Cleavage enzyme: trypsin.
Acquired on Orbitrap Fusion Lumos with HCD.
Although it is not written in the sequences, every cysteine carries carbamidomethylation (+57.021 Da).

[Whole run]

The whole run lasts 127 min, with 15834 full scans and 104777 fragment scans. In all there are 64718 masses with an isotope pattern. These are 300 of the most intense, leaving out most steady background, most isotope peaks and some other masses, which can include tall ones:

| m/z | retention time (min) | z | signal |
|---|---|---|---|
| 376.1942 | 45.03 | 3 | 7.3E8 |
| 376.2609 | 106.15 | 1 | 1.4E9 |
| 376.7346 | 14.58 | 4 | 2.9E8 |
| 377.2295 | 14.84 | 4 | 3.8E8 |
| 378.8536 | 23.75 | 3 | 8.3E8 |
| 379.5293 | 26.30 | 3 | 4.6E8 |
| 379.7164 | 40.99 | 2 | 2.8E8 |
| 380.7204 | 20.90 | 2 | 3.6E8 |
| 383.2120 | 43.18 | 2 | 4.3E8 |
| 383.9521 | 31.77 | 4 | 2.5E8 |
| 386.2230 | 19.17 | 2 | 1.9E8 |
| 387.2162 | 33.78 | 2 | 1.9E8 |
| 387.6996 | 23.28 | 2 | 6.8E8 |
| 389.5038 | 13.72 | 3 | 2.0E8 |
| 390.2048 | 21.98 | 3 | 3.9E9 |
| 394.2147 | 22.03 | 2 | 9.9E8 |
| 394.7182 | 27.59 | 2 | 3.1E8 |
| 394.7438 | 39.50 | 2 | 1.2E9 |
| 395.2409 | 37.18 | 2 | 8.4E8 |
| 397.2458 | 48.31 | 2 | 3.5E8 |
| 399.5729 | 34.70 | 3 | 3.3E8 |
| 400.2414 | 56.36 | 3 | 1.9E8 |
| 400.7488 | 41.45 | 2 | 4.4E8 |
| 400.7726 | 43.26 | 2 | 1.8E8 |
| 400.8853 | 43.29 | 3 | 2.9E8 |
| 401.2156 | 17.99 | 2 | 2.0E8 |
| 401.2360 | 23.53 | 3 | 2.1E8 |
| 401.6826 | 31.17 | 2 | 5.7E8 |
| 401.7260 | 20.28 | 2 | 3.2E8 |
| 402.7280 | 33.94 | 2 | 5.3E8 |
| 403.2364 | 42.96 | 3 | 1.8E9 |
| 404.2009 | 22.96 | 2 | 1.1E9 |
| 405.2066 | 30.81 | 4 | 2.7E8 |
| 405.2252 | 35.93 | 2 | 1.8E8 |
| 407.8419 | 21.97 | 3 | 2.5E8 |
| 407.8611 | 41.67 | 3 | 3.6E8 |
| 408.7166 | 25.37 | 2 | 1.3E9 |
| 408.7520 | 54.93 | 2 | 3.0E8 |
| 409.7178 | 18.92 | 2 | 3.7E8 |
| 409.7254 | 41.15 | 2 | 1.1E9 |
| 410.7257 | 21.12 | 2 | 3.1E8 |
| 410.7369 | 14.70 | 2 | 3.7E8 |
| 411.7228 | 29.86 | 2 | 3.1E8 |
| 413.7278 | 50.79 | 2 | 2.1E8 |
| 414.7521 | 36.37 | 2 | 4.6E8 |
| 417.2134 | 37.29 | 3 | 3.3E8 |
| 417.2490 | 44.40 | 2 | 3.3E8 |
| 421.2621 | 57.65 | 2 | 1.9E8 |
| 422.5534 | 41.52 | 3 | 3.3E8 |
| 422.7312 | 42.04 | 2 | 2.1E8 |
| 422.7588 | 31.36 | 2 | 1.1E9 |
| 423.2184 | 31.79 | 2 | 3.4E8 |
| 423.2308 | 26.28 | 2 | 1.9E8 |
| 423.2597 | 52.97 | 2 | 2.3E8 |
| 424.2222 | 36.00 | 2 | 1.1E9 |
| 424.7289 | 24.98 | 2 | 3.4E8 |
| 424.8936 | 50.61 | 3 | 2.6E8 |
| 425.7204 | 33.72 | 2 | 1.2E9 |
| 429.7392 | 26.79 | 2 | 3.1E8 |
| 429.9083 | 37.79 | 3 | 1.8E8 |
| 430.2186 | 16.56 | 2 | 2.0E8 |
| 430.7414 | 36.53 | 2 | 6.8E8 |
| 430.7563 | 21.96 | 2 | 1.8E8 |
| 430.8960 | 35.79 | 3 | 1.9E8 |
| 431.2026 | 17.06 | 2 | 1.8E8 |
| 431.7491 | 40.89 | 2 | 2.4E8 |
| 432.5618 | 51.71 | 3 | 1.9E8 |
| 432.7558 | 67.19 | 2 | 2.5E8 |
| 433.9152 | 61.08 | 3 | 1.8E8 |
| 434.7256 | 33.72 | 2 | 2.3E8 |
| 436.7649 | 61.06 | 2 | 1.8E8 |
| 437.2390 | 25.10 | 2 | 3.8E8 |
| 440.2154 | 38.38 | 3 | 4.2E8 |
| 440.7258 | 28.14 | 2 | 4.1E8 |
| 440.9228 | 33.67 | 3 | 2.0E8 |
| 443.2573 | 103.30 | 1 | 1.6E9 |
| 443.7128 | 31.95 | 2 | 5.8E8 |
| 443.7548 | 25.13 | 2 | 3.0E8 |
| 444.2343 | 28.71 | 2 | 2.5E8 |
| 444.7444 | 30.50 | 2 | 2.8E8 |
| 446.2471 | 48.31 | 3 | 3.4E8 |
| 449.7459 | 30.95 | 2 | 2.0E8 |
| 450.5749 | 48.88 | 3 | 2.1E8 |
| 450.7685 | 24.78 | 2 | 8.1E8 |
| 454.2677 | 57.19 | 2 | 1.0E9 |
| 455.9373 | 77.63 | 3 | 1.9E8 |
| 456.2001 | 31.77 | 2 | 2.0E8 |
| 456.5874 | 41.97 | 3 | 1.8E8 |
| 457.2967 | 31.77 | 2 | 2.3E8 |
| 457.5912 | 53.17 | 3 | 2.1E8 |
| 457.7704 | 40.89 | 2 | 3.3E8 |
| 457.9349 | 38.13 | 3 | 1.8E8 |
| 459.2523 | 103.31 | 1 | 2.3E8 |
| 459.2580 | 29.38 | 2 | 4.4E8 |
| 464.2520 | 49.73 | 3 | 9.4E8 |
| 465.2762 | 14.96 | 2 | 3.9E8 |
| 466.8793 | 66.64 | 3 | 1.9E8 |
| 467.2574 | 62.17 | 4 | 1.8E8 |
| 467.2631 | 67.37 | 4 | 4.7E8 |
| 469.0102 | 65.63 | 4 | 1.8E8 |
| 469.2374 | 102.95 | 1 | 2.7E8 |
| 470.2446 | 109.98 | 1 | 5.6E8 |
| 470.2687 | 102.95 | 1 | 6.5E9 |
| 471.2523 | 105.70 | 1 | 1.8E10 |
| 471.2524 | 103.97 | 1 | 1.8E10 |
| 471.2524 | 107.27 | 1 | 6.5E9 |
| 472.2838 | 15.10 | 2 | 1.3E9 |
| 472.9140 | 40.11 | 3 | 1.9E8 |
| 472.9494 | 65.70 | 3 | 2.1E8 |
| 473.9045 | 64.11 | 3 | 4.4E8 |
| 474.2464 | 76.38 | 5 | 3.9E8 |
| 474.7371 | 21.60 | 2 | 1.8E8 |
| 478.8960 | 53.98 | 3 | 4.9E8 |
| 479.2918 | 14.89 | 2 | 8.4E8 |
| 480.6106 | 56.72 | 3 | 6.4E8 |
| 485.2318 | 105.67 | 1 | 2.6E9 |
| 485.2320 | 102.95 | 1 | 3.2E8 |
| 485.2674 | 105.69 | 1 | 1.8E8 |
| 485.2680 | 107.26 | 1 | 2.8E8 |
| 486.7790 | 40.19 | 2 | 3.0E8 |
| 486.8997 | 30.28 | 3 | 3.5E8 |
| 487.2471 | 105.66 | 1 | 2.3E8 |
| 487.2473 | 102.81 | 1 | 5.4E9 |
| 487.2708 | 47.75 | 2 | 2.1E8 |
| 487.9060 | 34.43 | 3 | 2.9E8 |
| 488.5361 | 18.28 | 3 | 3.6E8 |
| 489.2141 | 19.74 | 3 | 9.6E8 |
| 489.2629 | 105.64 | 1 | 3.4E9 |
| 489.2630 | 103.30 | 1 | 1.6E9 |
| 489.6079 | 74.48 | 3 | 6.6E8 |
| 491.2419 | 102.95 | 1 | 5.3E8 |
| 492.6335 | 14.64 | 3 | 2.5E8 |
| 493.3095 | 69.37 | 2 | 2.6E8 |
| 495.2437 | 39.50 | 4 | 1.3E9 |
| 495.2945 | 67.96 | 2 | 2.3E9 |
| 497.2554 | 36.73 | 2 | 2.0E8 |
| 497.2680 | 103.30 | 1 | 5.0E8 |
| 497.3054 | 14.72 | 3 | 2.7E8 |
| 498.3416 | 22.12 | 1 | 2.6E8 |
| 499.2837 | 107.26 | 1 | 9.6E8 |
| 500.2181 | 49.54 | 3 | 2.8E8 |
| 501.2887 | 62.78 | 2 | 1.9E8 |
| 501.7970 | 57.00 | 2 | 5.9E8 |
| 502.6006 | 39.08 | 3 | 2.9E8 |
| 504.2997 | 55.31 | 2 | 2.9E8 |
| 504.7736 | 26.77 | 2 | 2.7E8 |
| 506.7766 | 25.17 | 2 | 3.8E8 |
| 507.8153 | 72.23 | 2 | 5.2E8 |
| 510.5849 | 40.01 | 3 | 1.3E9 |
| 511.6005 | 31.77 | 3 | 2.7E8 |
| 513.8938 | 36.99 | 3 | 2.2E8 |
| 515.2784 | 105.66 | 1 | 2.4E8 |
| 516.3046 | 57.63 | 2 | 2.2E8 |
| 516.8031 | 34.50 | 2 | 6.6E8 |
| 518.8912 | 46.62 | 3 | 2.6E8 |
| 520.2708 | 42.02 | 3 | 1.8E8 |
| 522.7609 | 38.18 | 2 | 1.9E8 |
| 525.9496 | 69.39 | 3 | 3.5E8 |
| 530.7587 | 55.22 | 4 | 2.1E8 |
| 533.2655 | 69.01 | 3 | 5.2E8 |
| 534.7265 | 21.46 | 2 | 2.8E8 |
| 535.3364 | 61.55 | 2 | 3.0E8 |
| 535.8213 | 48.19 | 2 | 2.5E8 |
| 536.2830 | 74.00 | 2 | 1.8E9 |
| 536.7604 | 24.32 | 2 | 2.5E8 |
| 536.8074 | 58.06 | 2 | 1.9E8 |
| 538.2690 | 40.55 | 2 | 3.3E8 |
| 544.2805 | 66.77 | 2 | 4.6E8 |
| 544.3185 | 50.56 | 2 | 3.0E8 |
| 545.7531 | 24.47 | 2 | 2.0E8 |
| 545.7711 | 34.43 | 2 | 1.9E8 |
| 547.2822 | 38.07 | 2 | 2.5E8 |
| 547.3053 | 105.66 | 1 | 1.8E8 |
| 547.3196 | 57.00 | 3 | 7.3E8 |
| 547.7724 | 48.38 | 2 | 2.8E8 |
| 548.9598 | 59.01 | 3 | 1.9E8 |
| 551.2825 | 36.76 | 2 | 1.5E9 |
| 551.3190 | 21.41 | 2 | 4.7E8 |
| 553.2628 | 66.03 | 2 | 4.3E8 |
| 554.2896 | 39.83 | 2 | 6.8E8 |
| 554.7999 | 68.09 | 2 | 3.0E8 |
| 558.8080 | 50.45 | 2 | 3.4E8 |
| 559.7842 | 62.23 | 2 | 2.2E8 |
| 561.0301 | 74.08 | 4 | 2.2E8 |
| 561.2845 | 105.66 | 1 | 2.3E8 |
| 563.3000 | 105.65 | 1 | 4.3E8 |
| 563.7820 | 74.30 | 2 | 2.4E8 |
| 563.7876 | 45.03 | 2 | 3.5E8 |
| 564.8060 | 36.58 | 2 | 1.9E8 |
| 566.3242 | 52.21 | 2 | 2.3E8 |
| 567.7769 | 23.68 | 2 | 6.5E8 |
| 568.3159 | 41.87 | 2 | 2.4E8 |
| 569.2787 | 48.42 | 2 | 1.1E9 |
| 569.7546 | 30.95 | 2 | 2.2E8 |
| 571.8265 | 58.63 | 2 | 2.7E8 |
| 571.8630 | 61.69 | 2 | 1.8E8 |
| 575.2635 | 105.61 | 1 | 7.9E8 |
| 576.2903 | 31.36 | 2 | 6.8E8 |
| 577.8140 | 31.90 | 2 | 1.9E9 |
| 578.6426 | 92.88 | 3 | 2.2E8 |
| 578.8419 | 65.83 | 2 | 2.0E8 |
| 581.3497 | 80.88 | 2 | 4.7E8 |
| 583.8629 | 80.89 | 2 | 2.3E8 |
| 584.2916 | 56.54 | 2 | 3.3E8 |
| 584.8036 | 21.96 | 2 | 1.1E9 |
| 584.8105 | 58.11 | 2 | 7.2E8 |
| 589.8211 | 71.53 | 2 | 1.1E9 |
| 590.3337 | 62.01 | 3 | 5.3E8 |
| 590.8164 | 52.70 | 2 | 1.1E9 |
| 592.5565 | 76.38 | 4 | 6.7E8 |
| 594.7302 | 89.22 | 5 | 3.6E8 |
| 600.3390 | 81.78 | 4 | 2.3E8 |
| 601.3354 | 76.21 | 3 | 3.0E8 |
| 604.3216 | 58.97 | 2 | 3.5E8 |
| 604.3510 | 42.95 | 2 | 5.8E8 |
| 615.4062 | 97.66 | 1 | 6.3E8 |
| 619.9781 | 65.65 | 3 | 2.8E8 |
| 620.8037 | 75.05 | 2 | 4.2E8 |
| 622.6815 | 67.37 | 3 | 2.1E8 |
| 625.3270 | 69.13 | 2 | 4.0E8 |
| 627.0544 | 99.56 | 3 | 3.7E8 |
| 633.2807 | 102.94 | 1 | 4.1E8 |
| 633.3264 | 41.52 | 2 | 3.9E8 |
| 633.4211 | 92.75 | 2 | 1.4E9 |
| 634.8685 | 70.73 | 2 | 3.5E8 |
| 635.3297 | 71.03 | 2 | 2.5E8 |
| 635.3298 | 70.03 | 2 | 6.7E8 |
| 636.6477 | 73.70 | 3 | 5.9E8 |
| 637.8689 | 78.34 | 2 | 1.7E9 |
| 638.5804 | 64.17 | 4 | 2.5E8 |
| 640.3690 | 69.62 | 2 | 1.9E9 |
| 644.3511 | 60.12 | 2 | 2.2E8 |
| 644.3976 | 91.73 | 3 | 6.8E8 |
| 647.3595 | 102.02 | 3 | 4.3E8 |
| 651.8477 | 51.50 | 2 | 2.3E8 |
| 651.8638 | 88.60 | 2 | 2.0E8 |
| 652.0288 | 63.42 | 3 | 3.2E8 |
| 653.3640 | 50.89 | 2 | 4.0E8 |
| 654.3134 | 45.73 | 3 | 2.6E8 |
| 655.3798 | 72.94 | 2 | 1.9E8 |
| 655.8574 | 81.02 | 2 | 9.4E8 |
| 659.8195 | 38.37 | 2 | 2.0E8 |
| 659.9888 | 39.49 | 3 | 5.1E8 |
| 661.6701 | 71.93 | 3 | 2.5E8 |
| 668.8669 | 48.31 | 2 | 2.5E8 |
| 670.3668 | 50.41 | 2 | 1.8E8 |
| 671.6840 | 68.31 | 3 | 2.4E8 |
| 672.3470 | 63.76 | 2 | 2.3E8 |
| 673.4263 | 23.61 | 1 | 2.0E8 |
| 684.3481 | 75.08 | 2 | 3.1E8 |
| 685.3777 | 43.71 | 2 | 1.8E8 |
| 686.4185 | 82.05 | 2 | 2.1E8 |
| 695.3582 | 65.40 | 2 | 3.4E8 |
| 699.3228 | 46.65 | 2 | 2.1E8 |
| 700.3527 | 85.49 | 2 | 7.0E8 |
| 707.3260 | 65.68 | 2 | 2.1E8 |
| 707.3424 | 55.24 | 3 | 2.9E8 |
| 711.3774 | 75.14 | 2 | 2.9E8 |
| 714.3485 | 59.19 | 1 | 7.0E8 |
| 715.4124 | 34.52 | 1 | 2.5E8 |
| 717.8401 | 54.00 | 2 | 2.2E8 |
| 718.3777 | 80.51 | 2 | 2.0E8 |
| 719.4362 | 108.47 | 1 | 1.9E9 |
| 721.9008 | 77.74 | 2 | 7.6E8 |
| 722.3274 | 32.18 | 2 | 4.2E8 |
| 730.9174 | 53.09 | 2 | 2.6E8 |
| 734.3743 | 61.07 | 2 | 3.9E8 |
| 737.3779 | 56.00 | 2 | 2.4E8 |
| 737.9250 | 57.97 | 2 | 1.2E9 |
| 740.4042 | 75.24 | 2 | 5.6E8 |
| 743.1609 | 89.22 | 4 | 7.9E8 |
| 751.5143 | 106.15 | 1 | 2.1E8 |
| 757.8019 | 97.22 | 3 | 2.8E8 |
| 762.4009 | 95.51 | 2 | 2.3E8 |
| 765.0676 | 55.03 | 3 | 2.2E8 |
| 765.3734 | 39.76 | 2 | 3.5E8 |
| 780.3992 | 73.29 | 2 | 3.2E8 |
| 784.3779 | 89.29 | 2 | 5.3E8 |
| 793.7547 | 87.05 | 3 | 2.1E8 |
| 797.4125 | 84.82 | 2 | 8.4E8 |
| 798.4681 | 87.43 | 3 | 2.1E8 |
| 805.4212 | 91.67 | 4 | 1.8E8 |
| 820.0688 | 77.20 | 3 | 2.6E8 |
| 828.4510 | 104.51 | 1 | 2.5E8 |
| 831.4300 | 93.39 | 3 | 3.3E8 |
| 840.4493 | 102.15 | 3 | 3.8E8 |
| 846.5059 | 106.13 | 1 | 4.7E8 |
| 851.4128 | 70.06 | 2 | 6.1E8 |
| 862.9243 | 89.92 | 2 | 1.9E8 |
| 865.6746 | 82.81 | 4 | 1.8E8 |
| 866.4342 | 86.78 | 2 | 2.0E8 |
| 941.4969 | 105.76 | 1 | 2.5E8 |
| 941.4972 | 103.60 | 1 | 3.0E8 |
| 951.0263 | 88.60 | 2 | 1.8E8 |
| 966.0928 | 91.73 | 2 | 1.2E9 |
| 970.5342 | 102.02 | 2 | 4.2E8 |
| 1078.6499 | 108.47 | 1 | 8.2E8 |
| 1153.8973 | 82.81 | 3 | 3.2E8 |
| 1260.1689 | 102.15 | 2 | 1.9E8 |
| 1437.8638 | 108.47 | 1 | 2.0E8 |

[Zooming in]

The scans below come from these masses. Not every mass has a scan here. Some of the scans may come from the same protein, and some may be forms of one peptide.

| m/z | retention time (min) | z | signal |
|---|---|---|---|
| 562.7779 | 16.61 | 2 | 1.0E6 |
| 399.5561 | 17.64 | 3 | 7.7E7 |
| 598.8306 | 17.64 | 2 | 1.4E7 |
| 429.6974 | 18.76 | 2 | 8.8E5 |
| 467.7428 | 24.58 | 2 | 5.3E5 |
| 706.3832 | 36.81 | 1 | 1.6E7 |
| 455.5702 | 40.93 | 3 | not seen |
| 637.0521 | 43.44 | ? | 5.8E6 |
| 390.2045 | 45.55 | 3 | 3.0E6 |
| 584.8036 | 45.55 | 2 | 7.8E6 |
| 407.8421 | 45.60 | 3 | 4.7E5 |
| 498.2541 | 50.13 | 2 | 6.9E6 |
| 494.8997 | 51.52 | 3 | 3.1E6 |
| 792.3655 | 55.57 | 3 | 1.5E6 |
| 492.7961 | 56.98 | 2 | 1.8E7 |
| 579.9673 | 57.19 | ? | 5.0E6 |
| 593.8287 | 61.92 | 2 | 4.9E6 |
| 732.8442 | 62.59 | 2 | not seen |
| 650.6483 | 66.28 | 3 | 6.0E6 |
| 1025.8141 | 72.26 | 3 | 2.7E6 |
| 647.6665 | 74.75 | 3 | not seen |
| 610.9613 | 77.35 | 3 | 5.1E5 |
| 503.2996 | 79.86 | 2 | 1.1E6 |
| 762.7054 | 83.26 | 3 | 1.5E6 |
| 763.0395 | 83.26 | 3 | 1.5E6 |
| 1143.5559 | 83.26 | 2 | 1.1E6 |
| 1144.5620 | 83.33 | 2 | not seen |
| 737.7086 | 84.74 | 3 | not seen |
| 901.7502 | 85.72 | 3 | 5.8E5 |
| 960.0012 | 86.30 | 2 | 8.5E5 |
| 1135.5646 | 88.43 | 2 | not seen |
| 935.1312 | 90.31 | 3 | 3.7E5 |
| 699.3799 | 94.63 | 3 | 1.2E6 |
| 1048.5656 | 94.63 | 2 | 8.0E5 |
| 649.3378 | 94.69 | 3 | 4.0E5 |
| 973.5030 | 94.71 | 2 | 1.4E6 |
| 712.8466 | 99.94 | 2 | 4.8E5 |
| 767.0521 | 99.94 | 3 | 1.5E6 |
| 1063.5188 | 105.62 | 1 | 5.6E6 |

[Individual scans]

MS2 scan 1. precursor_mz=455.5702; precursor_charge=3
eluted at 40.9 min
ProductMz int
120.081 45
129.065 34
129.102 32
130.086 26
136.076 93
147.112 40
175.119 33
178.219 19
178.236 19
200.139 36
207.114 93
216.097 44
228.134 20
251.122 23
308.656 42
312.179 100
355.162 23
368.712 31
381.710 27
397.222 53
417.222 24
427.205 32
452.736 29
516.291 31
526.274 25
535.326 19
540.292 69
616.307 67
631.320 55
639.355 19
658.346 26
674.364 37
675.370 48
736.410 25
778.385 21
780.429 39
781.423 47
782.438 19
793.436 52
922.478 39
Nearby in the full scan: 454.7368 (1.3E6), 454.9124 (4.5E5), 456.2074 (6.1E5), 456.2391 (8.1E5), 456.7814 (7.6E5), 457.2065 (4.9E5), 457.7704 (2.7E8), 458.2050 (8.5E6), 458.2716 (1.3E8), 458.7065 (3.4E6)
Best match: TNNLEGPVLDHR
Estimated confidence: secure
Explained peaks: 175.119 = y1, 216.097 = b2, 312.179 = y2, 368.712 = y6++, 397.222 = y7++, 427.205 = y3, 452.736 = y8-H2O++, 540.292 = y4, 639.355 = y5, 736.410 = y6, 793.436 = y7, 922.478 = y8

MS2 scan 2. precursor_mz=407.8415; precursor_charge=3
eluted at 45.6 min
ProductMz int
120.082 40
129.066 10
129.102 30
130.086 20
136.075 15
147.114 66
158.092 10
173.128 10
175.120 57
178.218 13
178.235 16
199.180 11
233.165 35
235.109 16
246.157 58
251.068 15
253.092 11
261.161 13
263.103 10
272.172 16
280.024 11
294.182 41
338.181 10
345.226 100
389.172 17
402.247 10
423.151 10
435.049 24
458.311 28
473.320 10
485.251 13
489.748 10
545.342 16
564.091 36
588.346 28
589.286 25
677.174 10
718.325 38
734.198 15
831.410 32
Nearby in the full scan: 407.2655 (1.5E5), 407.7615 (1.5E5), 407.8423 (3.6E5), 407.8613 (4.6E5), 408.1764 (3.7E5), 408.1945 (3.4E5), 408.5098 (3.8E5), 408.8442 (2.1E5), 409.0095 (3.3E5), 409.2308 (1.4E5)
Best match: DHEELSLVAR and an iron(III) ion in place of three protons (+52.911 Da), position not fixed by the fragments
Estimated confidence: probable
Explained peaks: 158.092 = y1-NH3, 175.120 = y1, 246.157 = y2, 253.092 = b2, 345.226 = y3, 435.049 = b3, 458.311 = y4, 545.342 = y5, 564.091 = b4, 677.174 = b5

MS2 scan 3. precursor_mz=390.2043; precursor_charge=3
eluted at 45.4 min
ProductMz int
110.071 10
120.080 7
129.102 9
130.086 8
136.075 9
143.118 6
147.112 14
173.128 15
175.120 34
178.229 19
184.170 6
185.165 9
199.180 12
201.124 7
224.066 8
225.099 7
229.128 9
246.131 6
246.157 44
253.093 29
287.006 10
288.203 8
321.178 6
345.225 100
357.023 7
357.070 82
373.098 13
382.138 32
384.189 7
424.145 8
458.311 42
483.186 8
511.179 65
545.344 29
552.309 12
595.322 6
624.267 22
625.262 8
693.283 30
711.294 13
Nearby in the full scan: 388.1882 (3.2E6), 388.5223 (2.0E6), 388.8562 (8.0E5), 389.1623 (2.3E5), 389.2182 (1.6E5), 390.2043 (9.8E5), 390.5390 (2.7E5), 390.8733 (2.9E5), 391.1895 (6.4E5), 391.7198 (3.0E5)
Against scan 2, the neutral mass is about 52.91 Da lighter. Recurring here: scan 2's b2, y1, y2, y3, y4 and y5. Shifted by that mass: scan 2's b3 to 382.138, b4 to 511.179, b5 to 624.267.
Best match: DHEELSLVAR
Estimated confidence: secure
Explained peaks: 110.071 = immonium H, 173.128 = internal LS-CO, 175.120 = y1, 201.124 = internal LS, 225.099 = a2, 229.128 = y2-NH3, 246.157 = y2, 253.093 = b2, 345.225 = y3, 382.138 = b3, 458.311 = y4, 483.186 = a4, 511.179 = b4, 545.344 = y5, 624.267 = b5, 693.283 = b6-H2O, 711.294 = b6

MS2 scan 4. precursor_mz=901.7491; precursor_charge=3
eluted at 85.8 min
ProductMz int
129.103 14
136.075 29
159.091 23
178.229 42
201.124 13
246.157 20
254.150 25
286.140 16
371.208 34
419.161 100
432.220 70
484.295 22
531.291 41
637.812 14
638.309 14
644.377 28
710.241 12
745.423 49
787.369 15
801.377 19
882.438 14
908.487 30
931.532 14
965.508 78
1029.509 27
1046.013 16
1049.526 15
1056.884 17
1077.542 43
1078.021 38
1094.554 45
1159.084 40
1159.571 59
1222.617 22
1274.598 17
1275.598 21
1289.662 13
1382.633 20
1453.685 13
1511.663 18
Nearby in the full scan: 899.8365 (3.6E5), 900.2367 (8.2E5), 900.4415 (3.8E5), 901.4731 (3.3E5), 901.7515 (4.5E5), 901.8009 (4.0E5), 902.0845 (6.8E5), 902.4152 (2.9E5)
Best match: EIWGTDVVEYECQEGYTLVGEAR
Estimated confidence: secure
Explained peaks: 136.075 = immonium Y, 159.091 = immonium W, 246.157 = y2, 286.140 = internal VGE, 432.220 = y4, 531.291 = y5, 644.377 = y6, 745.423 = y7, 801.377 = b7, 882.438 = b8-H2O, 908.487 = y8, 965.508 = y9, 1029.509 = b9, 1077.542 = y10-NH3, 1094.554 = y10, 1222.617 = y11, 1382.633 = y12, 1511.663 = y13

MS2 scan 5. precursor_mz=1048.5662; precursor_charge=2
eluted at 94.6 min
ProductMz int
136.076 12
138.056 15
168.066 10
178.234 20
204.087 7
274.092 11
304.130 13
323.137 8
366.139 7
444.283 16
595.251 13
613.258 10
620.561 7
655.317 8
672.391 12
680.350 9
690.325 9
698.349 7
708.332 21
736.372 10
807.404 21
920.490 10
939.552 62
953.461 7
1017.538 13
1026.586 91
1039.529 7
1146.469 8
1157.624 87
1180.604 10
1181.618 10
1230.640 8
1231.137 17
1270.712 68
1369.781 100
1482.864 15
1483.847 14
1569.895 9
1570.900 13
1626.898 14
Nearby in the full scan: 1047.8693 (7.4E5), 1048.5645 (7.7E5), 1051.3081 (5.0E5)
Best match: ASYFGSIVLMSPAVIDSPLK as its M+1 isotope
Estimated confidence: secure
Explained peaks: 136.076 = immonium Y, 304.130 = b3-H2O, 444.283 = y4, 595.251 = b6-H2O, 613.258 = b6, 672.391 = y6, 708.332 = b7-H2O, 807.404 = b8-H2O, 920.490 = b9-H2O, 939.552 = y9, 1026.586 = y10, 1157.624 = y11, 1270.712 = y12, 1369.781 = y13, 1482.864 = y14, 1569.895 = y15, 1570.900 = y15 iso1

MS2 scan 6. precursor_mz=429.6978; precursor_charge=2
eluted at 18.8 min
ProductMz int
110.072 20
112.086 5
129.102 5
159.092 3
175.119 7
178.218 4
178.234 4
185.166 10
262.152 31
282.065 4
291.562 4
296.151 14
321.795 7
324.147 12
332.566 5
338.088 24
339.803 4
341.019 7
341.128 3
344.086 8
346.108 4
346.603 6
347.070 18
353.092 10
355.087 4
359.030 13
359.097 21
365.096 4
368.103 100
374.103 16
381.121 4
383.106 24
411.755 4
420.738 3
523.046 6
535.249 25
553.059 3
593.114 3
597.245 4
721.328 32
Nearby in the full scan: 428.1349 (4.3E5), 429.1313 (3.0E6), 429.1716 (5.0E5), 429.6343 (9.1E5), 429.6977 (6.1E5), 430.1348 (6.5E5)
Best match: HWSDASR
Estimated confidence: probable
Explained peaks: 110.072 = immonium H, 112.086 = immonium R-NH3, 159.092 = immonium W, 175.119 = y1, 262.152 = y2, 296.151 = a2, 324.147 = b2, 535.249 = y5, 597.245 = b5, 721.328 = y6

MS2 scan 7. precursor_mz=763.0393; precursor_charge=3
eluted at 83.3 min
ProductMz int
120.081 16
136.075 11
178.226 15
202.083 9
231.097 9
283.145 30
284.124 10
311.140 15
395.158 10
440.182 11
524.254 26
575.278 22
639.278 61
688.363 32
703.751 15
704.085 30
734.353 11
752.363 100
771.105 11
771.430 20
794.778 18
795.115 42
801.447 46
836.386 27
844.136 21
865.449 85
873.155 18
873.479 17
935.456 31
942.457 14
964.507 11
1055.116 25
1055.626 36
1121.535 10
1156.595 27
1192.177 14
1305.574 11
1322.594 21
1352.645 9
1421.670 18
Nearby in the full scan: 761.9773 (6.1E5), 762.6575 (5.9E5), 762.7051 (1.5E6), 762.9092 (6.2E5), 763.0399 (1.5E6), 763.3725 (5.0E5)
Best match: FYEGPELVADSNVILDTTM(+15.99)R as its M+1 isotope
Estimated confidence: probable
Explained peaks: 120.081 = immonium F, 136.075 = immonium Y, 202.083 = internal SN, 283.145 = a2, 284.124 = internal EGP, 311.140 = b2, 440.182 = b3, 524.254 = y4, 575.278 = y5-CH4SO, 639.278 = y5, 688.363 = y6-CH4SO, 734.353 = y6-H2O, 752.363 = y6, 801.447 = y7-CH4SO, 836.386 = b7, 865.449 = y7, 935.456 = b8, 964.507 = y8, 1305.574 = b12-NH3, 1322.594 = b12, 1421.670 = b13

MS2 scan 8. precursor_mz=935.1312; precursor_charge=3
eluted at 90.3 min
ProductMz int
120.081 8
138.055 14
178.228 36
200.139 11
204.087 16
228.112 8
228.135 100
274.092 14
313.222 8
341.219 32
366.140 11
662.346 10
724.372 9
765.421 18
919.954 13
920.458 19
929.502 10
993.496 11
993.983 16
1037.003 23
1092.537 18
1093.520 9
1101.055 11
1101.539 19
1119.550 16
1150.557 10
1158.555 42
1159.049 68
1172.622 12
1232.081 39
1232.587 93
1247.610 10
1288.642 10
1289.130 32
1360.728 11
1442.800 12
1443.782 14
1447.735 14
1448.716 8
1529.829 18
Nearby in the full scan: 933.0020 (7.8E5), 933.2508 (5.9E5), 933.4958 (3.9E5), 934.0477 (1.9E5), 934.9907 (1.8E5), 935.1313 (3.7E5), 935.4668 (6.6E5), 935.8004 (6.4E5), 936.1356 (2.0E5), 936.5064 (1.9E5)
Best match: LNIFDQSFYDLSLQTNEIKEEEK
Estimated confidence: secure
Explained peaks: 120.081 = immonium F, 200.139 = a2, 228.135 = b2, 313.222 = a3, 341.219 = b3, 662.346 = y5, 724.372 = y12++, 919.954 = y15++, 920.458 = y15++ iso1, 993.496 = y16++, 1037.003 = y17++, 1092.537 = y18-NH3++, 1101.055 = y18++, 1101.539 = y9-H2O, 1119.550 = y9, 1158.555 = y19++, 1159.049 = y19++ iso1, 1232.081 = y20++, 1232.587 = y20++ iso1, 1247.610 = y10, 1288.642 = y21++, 1447.735 = y12

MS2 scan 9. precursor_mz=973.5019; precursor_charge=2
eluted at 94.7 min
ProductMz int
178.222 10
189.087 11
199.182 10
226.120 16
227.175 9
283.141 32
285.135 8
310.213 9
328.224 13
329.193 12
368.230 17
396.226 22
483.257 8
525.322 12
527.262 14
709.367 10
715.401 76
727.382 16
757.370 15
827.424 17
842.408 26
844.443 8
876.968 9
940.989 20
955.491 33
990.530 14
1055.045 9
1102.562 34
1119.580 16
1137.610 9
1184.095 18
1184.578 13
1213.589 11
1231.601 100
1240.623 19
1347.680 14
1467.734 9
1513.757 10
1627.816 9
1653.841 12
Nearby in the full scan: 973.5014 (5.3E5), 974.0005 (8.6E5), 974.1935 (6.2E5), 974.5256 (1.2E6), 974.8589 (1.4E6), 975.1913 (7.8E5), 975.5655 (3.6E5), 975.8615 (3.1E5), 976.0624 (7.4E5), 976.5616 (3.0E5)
Best match: HFEITVDIFEPQGISTL
Estimated confidence: secure
Explained peaks: 189.087 = internal ST, 226.120 = internal PQ, 283.141 = internal PQG, 285.135 = b2, 396.226 = internal PQGI, 483.257 = internal PQGIS, 527.262 = b4, 709.367 = b6-H2O, 715.401 = y7, 727.382 = b6, 757.370 = b13++, 827.424 = y8-NH3, 842.408 = b7, 844.443 = y8, 955.491 = b8, 1102.562 = b9, 1213.589 = b10-H2O, 1231.601 = b10

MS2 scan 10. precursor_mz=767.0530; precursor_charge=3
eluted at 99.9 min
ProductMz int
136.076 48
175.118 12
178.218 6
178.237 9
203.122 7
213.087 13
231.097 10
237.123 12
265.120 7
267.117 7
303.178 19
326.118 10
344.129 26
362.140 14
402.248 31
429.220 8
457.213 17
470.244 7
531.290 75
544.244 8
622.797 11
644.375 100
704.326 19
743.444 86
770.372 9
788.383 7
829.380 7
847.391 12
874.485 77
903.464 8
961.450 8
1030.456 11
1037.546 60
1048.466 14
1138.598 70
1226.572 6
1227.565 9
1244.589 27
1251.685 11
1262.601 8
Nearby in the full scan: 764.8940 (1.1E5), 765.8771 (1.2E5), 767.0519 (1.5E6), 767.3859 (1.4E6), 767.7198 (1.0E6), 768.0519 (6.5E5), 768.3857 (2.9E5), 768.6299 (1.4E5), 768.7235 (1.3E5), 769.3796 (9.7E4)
Best match: ETMLSDGLNSLTYMVLEVQR
Estimated confidence: secure
Explained peaks: 136.076 = immonium Y, 175.118 = y1, 213.087 = b2-H2O, 231.097 = b2, 237.123 = internal TY-CO, 265.120 = internal TY, 303.178 = y2, 344.129 = b3-H2O, 362.140 = b3, 402.248 = y3, 457.213 = b4-H2O, 531.290 = y4, 544.244 = b5-H2O, 644.375 = y5, 743.444 = y6, 829.380 = b8-H2O, 847.391 = b8, 874.485 = y7, 1030.456 = b10-H2O, 1037.546 = y8, 1048.466 = b10, 1138.598 = y9, 1244.589 = b12-H2O, 1251.685 = y10, 1262.601 = b12

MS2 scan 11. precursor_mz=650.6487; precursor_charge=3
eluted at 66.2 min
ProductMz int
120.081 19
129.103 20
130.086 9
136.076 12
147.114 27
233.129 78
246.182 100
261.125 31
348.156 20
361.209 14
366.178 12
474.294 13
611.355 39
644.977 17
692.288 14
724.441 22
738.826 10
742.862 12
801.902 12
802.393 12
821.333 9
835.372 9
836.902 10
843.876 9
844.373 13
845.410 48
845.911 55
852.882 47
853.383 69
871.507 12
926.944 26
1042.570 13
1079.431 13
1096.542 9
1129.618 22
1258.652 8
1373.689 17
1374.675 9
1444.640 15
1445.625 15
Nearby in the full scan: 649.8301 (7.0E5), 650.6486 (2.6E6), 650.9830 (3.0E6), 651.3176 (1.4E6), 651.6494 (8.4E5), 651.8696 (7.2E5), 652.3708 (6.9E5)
Best match: PYSTQDESGNFLHIDVK
Estimated confidence: secure
Explained peaks: 120.081 = immonium F, 129.103 = y1-H2O, 130.086 = y1-NH3, 136.076 = immonium Y, 147.114 = y1, 233.129 = a2, 246.182 = y2, 261.125 = b2, 348.156 = b3, 361.209 = y3, 366.178 = internal HID, 474.294 = y4, 611.355 = y5, 644.977 = p-NH3+++, 692.288 = b6, 724.441 = y6, 738.826 = b13++, 742.862 = y13-NH3++, 801.902 = y14++, 821.333 = b7, 836.902 = y15-NH3++, 843.876 = b15-H2O++, 844.373 = b15-NH3++, 845.410 = y15++, 845.911 = y15++ iso1, 852.882 = b15++, 853.383 = b15++ iso1, 871.507 = y7, 926.944 = y16++, 1042.570 = y9, 1079.431 = b10, 1258.652 = y11, 1373.689 = y12

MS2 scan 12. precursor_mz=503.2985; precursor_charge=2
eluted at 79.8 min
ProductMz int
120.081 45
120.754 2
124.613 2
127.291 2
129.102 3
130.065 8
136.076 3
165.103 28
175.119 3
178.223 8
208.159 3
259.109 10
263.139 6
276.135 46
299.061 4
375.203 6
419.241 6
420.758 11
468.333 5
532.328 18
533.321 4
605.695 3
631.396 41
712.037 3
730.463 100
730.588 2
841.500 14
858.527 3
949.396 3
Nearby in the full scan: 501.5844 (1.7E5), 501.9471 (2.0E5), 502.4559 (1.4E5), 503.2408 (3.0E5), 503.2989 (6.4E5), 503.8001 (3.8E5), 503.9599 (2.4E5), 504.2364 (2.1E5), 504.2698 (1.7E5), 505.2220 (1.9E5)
Best match: FQVVIRPF
Estimated confidence: secure
Explained peaks: 120.081 = immonium F, 259.109 = b2-NH3, 263.139 = y2, 276.135 = b2, 375.203 = b3, 419.241 = y3, 420.758 = b7++, 468.333 = internal VVIR, 532.328 = y4, 631.396 = y5, 730.463 = y6, 841.500 = y7-NH3, 858.527 = y7

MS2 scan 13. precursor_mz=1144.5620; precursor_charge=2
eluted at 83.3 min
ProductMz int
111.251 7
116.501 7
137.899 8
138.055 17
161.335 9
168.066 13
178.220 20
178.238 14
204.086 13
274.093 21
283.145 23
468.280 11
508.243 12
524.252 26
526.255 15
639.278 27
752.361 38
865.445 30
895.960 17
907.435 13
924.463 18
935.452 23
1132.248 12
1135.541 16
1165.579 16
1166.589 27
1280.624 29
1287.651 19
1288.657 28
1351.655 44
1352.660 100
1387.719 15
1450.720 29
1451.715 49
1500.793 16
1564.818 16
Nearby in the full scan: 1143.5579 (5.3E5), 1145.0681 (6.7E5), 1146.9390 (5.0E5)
Best match: FYEGPELVADSNVILDTTM(+15.99)R as its M+2 isotope
Estimated confidence: probable
Explained peaks: 283.145 = a2, 524.252 = y4, 639.278 = y5, 752.361 = y6, 865.445 = y7, 935.452 = b8, 1165.579 = y10, 1166.589 = y10 iso1, 1280.624 = y11, 1287.651 = y12-CH4SO, 1288.657 = y12-CH4SO iso1, 1351.655 = y12, 1352.660 = y12 iso1, 1450.720 = y13, 1451.715 = y13 iso1

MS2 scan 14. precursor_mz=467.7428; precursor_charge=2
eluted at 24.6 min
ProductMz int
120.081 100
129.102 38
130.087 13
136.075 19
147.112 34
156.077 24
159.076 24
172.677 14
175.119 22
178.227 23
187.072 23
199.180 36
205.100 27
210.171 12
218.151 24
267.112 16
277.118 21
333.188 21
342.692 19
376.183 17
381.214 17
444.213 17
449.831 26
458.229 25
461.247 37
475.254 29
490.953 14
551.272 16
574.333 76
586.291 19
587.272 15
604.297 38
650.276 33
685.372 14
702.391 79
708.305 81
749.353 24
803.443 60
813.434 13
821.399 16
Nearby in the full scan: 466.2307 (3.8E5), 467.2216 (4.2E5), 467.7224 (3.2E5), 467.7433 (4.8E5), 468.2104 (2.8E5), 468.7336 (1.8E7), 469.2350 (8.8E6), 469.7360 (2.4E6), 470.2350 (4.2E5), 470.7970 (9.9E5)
Best match: MTQLQGTR
Estimated confidence: secure
Explained peaks: 175.119 = y1, 205.100 = a2, 333.188 = y3, 342.692 = y6-H2O++, 461.247 = y4, 574.333 = y5, 702.391 = y6, 803.443 = y7

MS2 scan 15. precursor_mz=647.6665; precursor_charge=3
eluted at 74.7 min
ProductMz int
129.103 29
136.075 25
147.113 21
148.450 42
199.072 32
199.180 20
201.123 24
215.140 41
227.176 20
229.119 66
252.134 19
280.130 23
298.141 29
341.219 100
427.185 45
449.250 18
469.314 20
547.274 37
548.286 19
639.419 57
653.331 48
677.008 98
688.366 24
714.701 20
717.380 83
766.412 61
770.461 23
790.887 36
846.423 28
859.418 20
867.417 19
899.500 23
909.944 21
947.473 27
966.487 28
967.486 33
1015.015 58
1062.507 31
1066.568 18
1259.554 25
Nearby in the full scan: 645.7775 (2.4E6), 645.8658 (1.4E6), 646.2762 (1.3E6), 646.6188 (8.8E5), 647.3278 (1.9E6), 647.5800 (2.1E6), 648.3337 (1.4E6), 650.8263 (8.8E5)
Best match: SDHTLVLLDTEGLGDVEK
Estimated confidence: probable
Explained peaks: 129.103 = y1-H2O, 147.113 = y1, 547.274 = y5, 548.286 = b10++, 653.331 = b6, 717.380 = y7, 766.412 = b7, 846.423 = y8, 947.473 = y9, 1062.507 = y10

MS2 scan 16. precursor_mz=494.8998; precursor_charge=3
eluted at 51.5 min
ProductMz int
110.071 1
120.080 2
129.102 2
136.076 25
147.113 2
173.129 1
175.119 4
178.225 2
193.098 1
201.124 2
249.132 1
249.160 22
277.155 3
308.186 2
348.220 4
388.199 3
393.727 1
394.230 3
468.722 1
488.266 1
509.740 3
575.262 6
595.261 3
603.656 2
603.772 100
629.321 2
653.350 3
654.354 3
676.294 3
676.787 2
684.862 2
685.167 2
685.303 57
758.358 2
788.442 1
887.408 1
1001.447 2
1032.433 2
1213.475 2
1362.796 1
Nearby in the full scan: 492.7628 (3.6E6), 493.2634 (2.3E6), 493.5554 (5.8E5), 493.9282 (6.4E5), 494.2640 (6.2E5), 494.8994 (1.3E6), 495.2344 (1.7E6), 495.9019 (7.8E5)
Best match: LYGMNEEEWRR
Estimated confidence: secure
Explained peaks: 136.076 = immonium Y, 175.119 = y1, 249.160 = a2, 277.155 = b2, 388.199 = y5++, 509.740 = y7++, 575.262 = y8++, 595.261 = y9-NH3++, 603.772 = y9++, 629.321 = y4-NH3, 676.294 = y10-H2O++, 676.787 = y10-NH3++, 685.303 = y10++, 758.358 = y5-NH3, 887.408 = y6-NH3, 1001.447 = y7-NH3

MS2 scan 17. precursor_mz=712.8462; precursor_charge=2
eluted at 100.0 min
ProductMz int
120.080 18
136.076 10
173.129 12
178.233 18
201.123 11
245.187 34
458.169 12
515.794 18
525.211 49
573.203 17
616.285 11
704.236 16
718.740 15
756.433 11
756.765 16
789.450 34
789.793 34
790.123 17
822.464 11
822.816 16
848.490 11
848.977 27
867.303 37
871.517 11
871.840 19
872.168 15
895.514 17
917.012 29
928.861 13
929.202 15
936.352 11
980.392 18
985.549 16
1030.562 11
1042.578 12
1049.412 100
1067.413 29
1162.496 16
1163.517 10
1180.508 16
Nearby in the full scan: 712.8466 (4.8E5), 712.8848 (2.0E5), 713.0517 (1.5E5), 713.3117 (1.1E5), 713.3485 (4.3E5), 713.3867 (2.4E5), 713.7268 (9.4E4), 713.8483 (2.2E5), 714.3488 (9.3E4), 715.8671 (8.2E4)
Best match: MPCAEDYLSLIL
Estimated confidence: probable
Explained peaks: 136.076 = immonium Y, 245.187 = y2, 458.169 = internal PCAE, 573.203 = internal PCAED, 704.236 = b6, 867.303 = b7, 980.392 = b8, 1049.412 = b9-H2O, 1067.413 = b9, 1162.496 = b10-H2O, 1180.508 = b10

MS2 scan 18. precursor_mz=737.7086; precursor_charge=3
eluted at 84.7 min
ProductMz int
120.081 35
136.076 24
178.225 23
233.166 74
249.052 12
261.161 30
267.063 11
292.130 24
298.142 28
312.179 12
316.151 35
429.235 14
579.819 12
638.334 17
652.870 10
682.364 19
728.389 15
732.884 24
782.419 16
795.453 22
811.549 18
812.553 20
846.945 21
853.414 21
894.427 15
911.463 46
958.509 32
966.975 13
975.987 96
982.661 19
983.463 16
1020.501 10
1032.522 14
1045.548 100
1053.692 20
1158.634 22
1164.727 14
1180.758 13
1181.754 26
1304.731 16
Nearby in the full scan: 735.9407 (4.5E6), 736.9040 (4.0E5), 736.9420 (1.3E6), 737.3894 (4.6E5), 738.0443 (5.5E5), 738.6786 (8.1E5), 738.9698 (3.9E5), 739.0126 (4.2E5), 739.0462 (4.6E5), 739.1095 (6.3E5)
Best match: FLEEEVCPLLKPYESVMK
Estimated confidence: secure
Explained peaks: 120.081 = immonium F, 136.076 = immonium Y, 233.166 = a2, 261.161 = b2, 298.142 = internal ESV-H2O, 316.151 = internal ESV, 652.870 = y11++, 728.389 = b12++, 732.884 = y12++, 782.419 = y13++, 846.945 = y14++, 853.414 = y7, 911.463 = y15++, 966.975 = y16-H2O++, 975.987 = y16++, 1032.522 = y17++, 1304.731 = y11

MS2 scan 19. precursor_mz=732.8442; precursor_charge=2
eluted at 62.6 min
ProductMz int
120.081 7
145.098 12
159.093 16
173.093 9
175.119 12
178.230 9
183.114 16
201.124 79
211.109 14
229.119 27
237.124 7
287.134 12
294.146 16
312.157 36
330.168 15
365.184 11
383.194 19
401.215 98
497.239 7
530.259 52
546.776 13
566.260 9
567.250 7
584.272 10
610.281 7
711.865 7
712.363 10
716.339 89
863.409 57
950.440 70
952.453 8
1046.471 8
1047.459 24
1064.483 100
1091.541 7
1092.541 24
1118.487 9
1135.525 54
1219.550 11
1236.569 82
Best match: EVTANSFWEPER
Estimated confidence: secure
Explained peaks: 120.081 = immonium F, 145.098 = internal TA-CO, 159.093 = immonium W, 173.093 = internal TA, 175.119 = y1, 201.124 = a2, 211.109 = b2-H2O, 229.119 = b2, 287.134 = y2-NH3, 312.157 = b3-H2O, 330.168 = b3, 383.194 = b4-H2O, 401.215 = y3, 497.239 = b5-H2O, 530.259 = y4, 584.272 = b6-H2O, 610.281 = y10-NH3++, 716.339 = y5, 863.409 = y6, 950.440 = y7, 1046.471 = b9-H2O, 1118.487 = y9-NH3, 1135.525 = y9, 1219.550 = y10-NH3, 1236.569 = y10

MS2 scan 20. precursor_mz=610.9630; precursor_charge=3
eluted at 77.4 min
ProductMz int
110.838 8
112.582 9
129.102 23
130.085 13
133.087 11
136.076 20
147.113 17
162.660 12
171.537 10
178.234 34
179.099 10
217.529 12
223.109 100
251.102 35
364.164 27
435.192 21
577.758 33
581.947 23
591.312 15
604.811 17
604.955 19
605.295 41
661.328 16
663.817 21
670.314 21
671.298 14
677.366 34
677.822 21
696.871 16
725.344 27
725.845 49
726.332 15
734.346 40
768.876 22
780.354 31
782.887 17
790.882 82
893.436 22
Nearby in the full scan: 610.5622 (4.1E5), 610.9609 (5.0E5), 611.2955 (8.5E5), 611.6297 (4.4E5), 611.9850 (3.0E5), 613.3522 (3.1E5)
Best match: SYIQLEPVADTVICGK and a potassium ion in place of a proton (+37.956 Da), position not fixed by the fragments
Estimated confidence: uncertain
Explained peaks: 129.102 = y1-H2O, 130.085 = y1-NH3, 136.076 = immonium Y, 147.113 = y1, 223.109 = a2, 251.102 = b2, 364.164 = y3, 581.947 = y15+++, 604.955 = p-H2O+++, 605.295 = p-NH3+++, 661.328 = y12-H2O++, 670.314 = y12++, 677.366 = y6, 725.344 = y13-H2O++, 725.845 = y13-NH3++, 734.346 = y13++, 790.882 = y14++

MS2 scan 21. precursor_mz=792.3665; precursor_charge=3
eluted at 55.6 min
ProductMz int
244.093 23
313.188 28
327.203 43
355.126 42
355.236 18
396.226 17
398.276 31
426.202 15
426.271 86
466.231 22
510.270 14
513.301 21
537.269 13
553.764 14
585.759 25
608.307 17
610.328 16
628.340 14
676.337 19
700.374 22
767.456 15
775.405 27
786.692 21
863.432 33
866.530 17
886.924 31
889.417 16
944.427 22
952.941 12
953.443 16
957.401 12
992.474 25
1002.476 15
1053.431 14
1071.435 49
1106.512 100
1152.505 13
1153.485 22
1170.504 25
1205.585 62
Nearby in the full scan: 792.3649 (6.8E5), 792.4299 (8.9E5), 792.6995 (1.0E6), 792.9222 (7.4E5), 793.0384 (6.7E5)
Best match: QN(+0.98)QVQDNENVVNEYSSHLEK
Estimated confidence: probable
Could also be: QNQ(+0.98)VQDNENVVNEYSSHLEK - outside chance
Explained peaks (best match): 244.093 = b2, 313.188 = internal NVV, 355.126 = b3-NH3, 553.764 = y9++, 700.374 = y6, 786.692 = p-NH3+++, 863.432 = y7, 944.427 = y16-NH3++, 952.941 = y16++, 953.443 = y16++ iso1, 957.401 = b8, 992.474 = y8, 1002.476 = y17++, 1053.431 = b9-H2O, 1071.435 = b9, 1106.512 = y9, 1152.505 = b10-H2O, 1153.485 = b10-NH3, 1170.504 = b10, 1205.585 = y10

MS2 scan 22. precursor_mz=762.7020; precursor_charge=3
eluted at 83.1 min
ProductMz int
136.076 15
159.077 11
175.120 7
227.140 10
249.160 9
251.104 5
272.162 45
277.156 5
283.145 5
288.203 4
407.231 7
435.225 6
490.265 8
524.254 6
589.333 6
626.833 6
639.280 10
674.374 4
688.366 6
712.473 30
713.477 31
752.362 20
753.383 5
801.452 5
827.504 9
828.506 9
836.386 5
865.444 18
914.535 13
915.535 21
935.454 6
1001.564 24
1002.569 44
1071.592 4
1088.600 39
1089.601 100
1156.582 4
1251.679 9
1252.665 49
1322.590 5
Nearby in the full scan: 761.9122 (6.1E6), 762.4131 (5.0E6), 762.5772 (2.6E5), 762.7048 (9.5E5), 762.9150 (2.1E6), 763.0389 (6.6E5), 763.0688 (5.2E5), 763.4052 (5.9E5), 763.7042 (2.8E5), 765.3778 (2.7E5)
Best match: FYEGPELVADSNVILDTTM(+15.99)R
Estimated confidence: probable
Explained peaks: 136.076 = immonium Y, 175.120 = y1, 283.145 = a2, 524.254 = y4, 639.280 = y5, 688.366 = y6-CH4SO, 752.362 = y6, 801.452 = y7-CH4SO, 836.386 = b7, 865.444 = y7, 935.454 = b8, 1322.590 = b12
Likely co-fragmented peptide: SALYSSSDPLTLLR, 2+, precursor 761.91. Ions: 159.077 = b2, 272.162 = b3, 288.203 = y2, 435.225 = b4, 712.473 = y6, 827.504 = y7, 914.535 = y8, 1001.564 = y9, 1088.600 = y10

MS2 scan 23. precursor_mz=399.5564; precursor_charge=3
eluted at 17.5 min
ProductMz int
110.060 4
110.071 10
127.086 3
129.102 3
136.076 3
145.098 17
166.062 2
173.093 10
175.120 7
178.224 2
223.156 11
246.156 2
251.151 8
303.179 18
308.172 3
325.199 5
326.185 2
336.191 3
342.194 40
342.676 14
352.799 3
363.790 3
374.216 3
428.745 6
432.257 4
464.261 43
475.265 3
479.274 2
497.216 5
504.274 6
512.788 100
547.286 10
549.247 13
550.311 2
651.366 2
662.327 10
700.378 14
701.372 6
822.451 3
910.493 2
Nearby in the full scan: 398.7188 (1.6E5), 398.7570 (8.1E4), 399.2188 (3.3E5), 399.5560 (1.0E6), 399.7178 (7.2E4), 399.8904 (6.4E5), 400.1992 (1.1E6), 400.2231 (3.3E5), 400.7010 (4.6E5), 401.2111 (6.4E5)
Best match: ATPARPGATQAR
Estimated confidence: secure
Explained peaks: 145.098 = a2, 173.093 = b2, 175.120 = y1, 246.156 = y2, 325.199 = internal PAR, 326.185 = b7++, 342.194 = y10+++, 374.216 = y3, 428.745 = y8++, 464.261 = y9++, 475.265 = y4, 479.274 = b5-H2O, 504.274 = y10-NH3++, 512.788 = y10++, 550.311 = internal PARPGA, 651.366 = b7, 700.378 = y7, 910.493 = y9-NH3

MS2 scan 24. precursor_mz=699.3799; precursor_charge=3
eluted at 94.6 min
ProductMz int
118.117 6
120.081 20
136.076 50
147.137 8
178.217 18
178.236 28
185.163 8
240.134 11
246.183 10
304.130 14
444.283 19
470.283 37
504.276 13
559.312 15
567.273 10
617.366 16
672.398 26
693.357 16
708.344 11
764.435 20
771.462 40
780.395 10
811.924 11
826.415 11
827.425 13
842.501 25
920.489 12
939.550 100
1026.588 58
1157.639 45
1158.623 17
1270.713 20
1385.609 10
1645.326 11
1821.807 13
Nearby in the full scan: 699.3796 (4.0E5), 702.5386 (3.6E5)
Best match: ASYFGSIVLMSPAVIDSPLK as its M+1 isotope
Estimated confidence: probable
Explained peaks: 120.081 = immonium F, 136.076 = immonium Y, 304.130 = b3-H2O, 444.283 = y4, 470.283 = y9++, 559.312 = y5, 672.398 = y6, 708.344 = b7-H2O, 771.462 = y7, 842.501 = y8, 920.489 = b9-H2O, 939.550 = y9, 1026.588 = y10, 1157.639 = y11, 1270.713 = y12

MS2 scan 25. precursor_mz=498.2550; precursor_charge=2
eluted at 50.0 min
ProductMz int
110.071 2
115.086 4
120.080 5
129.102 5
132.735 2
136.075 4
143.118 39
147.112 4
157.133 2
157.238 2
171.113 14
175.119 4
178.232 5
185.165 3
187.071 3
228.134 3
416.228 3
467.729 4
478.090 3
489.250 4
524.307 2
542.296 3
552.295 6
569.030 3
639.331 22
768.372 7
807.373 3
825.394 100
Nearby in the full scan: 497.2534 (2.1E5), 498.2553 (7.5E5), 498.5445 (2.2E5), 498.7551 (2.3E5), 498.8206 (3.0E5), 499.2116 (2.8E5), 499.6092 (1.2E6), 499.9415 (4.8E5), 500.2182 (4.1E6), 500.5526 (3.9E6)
Best match: AVGESFMVR
Estimated confidence: secure
Explained peaks: 120.080 = immonium F, 143.118 = a2, 171.113 = b2, 175.119 = y1, 187.071 = internal GE, 228.134 = b3, 489.250 = p-H2O++, 552.295 = y4, 639.331 = y5, 768.372 = y6, 807.373 = y7-H2O, 825.394 = y7

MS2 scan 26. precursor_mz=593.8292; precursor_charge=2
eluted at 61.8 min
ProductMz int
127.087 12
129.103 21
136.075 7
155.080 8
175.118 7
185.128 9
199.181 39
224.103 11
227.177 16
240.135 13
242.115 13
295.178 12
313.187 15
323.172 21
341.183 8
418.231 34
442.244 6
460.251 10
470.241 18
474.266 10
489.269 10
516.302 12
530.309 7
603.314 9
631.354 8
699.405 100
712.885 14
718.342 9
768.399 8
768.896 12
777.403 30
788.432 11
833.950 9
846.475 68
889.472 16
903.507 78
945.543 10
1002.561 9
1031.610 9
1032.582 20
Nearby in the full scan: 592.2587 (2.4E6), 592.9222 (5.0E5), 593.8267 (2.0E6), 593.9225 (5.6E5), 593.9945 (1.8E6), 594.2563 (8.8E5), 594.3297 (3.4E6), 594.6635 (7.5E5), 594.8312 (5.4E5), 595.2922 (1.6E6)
Best match: (+26.02)-AGSVRMRDLR
Estimated confidence: uncertain
Explained peaks: 127.087 = a2, 155.080 = b2, 175.118 = y1, 224.103 = b3-H2O, 242.115 = b3, 313.187 = a4, 323.172 = b4-H2O, 341.183 = b4, 846.475 = y6, 945.543 = y7, 1032.582 = y8

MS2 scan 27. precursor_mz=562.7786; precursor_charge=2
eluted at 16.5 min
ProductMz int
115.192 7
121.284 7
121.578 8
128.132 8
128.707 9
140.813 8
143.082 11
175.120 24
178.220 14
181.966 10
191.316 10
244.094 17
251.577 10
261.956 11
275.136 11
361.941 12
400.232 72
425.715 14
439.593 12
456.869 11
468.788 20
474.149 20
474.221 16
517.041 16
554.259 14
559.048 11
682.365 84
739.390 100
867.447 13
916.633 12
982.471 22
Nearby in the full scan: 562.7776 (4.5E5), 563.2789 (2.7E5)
Best match: AADQGPGQPQR
Estimated confidence: secure
Explained peaks: 143.082 = b2, 175.120 = y1, 244.094 = internal DQ, 400.232 = y3, 425.715 = y8-NH3++, 554.259 = p-NH3++, 682.365 = y6, 739.390 = y7, 867.447 = y8, 982.471 = y9

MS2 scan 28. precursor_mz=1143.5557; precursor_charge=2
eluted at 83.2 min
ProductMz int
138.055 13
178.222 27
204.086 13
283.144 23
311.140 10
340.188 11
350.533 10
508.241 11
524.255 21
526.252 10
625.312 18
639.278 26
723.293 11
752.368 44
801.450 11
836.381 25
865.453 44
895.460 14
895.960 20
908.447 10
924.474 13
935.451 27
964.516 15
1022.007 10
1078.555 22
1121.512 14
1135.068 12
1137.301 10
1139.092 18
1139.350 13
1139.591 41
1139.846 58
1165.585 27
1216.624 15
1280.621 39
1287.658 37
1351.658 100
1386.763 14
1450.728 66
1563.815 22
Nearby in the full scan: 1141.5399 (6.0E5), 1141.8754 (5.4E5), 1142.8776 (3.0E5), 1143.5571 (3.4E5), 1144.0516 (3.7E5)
Same neutral mass as scan 22, at another charge and at about the same time. The peaks in common include scan 22's b7, b8, y4, y5, y6 and y7.
Best match: FYEGPELVADSNVILDTTM(+15.99)R
Estimated confidence: secure
Explained peaks: 283.144 = a2, 311.140 = b2, 340.188 = internal PEL, 524.255 = y4, 639.278 = y5, 723.293 = b6, 752.368 = y6, 801.450 = y7-CH4SO, 836.381 = b7, 865.453 = y7, 895.460 = y16++, 895.960 = y16++ iso1, 935.451 = b8, 964.516 = y8, 1078.555 = y9, 1121.512 = b10, 1165.585 = y10, 1216.624 = y11-CH4SO, 1280.621 = y11, 1287.658 = y12-CH4SO, 1351.658 = y12, 1450.728 = y13, 1563.815 = y14

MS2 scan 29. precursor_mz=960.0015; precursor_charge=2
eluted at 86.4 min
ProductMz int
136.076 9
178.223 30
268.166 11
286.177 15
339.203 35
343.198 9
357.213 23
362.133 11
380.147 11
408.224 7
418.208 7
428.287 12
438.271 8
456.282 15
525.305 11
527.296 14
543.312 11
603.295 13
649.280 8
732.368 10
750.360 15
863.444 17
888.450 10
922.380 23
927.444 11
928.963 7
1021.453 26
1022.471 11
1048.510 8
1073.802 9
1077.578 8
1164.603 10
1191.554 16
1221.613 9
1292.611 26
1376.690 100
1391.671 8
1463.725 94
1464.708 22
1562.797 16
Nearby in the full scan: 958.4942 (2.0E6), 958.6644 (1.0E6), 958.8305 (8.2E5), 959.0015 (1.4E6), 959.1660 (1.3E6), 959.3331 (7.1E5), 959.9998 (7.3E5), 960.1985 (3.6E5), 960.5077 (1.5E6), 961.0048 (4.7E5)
Best match: ALTAVSPDSTLLFNAYVH
Estimated confidence: secure
Explained peaks: 136.076 = immonium Y, 268.166 = b3-H2O, 286.177 = b3, 339.203 = b4-H2O, 357.213 = b4, 418.208 = y3, 428.287 = a5, 438.271 = b5-H2O, 456.282 = b5, 525.305 = b6-H2O, 543.312 = b6, 603.295 = y5, 732.368 = y13++, 750.360 = y6, 863.444 = y7, 1077.578 = y9, 1164.603 = y10, 1376.690 = y12, 1463.725 = y13, 1562.797 = y14

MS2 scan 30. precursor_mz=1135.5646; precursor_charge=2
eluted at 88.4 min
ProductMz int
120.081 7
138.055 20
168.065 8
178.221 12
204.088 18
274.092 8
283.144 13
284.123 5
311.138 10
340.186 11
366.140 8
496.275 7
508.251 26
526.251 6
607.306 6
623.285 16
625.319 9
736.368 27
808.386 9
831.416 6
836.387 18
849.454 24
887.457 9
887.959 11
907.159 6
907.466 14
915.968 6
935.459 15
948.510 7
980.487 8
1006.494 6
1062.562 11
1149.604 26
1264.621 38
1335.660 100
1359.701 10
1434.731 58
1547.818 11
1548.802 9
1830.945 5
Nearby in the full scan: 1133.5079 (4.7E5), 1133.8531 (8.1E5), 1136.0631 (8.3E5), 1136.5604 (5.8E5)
Compared with scan 28, this peptide measures about 15.98 Da lighter. Shared peaks include that scan's b2, b7 and b8. Moved by the same mass: that scan's y5 to 623.285, y7 to 849.454, y9 to 1062.562, y10 to 1149.604, y11 to 1264.621.
Best match: FYEGPELVADSNVILDTTMR
Estimated confidence: probable
Explained peaks: 120.081 = immonium F, 283.144 = a2, 284.123 = internal EGP, 311.138 = b2, 340.186 = internal PEL, 508.251 = y4, 623.285 = y5, 625.319 = internal PELVAD, 736.368 = y6, 808.386 = a7, 836.387 = b7, 849.454 = y7, 887.457 = y16++, 887.959 = y16++ iso1, 907.466 = y17-NH3++, 915.968 = y17++, 935.459 = b8, 948.510 = y8, 980.487 = y18++, 1006.494 = b9, 1062.562 = y9, 1149.604 = y10, 1264.621 = y11, 1335.660 = y12, 1434.731 = y13, 1547.818 = y14, 1830.945 = y17

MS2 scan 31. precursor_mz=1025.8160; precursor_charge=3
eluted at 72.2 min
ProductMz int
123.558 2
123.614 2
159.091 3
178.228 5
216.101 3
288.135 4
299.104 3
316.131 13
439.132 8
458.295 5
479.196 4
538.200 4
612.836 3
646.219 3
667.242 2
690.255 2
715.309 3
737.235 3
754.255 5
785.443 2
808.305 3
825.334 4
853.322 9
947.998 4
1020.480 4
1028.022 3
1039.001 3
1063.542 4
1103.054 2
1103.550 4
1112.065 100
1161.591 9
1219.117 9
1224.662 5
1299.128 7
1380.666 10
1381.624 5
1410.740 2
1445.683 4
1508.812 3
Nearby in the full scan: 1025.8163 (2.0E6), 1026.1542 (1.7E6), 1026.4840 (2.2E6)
Best match: WEYCDVPACSALDVANPEGRPTEPLTK
Estimated confidence: probable
Explained peaks: 159.091 = immonium W, 288.135 = a2, 316.131 = b2, 439.132 = internal YCD, 458.295 = y4, 479.196 = b3, 538.200 = internal YCDV, 612.836 = y11++, 754.255 = b5, 785.443 = y7, 853.322 = b6, 947.998 = y18++, 1028.022 = y19++, 1063.542 = y20++, 1103.054 = y21-H2O++, 1103.550 = y21-NH3++, 1112.065 = y21++, 1161.591 = y22++, 1219.117 = y23++, 1224.662 = y11, 1299.128 = y24++, 1380.666 = y25++, 1508.812 = y14

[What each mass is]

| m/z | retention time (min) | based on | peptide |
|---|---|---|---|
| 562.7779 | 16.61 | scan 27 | AADQGPGQPQR |
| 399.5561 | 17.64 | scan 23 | ATPARPGATQAR |
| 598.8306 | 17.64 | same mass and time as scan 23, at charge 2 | ATPARPGATQAR |
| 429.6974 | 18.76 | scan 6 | HWSDASR |
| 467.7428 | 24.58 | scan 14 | MTQLQGTR |
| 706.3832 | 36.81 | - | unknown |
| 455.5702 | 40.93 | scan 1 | TNNLEGPVLDHR |
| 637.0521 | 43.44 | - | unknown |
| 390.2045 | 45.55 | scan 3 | DHEELSLVAR |
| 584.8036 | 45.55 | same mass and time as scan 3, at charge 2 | DHEELSLVAR |
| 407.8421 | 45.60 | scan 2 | DHEELSLVAR and an iron(III) ion in place of three protons (+52.911 Da), position not fixed by the fragments |
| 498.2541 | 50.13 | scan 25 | AVGESFMVR |
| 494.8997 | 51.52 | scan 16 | LYGMNEEEWRR |
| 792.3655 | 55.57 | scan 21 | QN(+0.98)QVQDNENVVNEYSSHLEK (site uncertain) |
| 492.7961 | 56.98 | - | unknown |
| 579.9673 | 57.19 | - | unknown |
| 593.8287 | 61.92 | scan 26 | (+26.02)-AGSVRMRDLR (only a guess) |
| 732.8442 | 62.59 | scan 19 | EVTANSFWEPER |
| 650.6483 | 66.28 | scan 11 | PYSTQDESGNFLHIDVK |
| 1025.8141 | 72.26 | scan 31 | WEYCDVPACSALDVANPEGRPTEPLTK |
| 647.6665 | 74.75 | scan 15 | SDHTLVLLDTEGLGDVEK |
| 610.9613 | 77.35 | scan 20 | SYIQLEPVADTVICGK with a potassium ion in place of a proton (+37.956 Da) (unlocalised) (only a guess) |
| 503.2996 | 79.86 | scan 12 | FQVVIRPF |
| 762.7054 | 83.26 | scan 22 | FYEGPELVADSNVILDTTM(+15.99)R |
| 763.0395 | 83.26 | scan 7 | FYEGPELVADSNVILDTTM(+15.99)R as its M+1 isotope |
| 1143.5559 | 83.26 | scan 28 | FYEGPELVADSNVILDTTM(+15.99)R |
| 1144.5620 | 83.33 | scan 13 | FYEGPELVADSNVILDTTM(+15.99)R as its M+2 isotope |
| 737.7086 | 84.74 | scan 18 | FLEEEVCPLLKPYESVMK |
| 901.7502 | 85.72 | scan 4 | EIWGTDVVEYECQEGYTLVGEAR |
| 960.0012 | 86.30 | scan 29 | ALTAVSPDSTLLFNAYVH |
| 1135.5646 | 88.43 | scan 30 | FYEGPELVADSNVILDTTMR |
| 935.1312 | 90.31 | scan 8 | LNIFDQSFYDLSLQTNEIKEEEK |
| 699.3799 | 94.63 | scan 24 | ASYFGSIVLMSPAVIDSPLK as its M+1 isotope |
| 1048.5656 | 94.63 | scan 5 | ASYFGSIVLMSPAVIDSPLK as its M+1 isotope |
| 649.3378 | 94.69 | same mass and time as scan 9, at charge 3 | HFEITVDIFEPQGISTL |
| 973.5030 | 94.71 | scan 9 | HFEITVDIFEPQGISTL |
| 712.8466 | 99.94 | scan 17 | MPCAEDYLSLIL |
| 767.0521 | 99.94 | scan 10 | ETMLSDGLNSLTYMVLEVQR |
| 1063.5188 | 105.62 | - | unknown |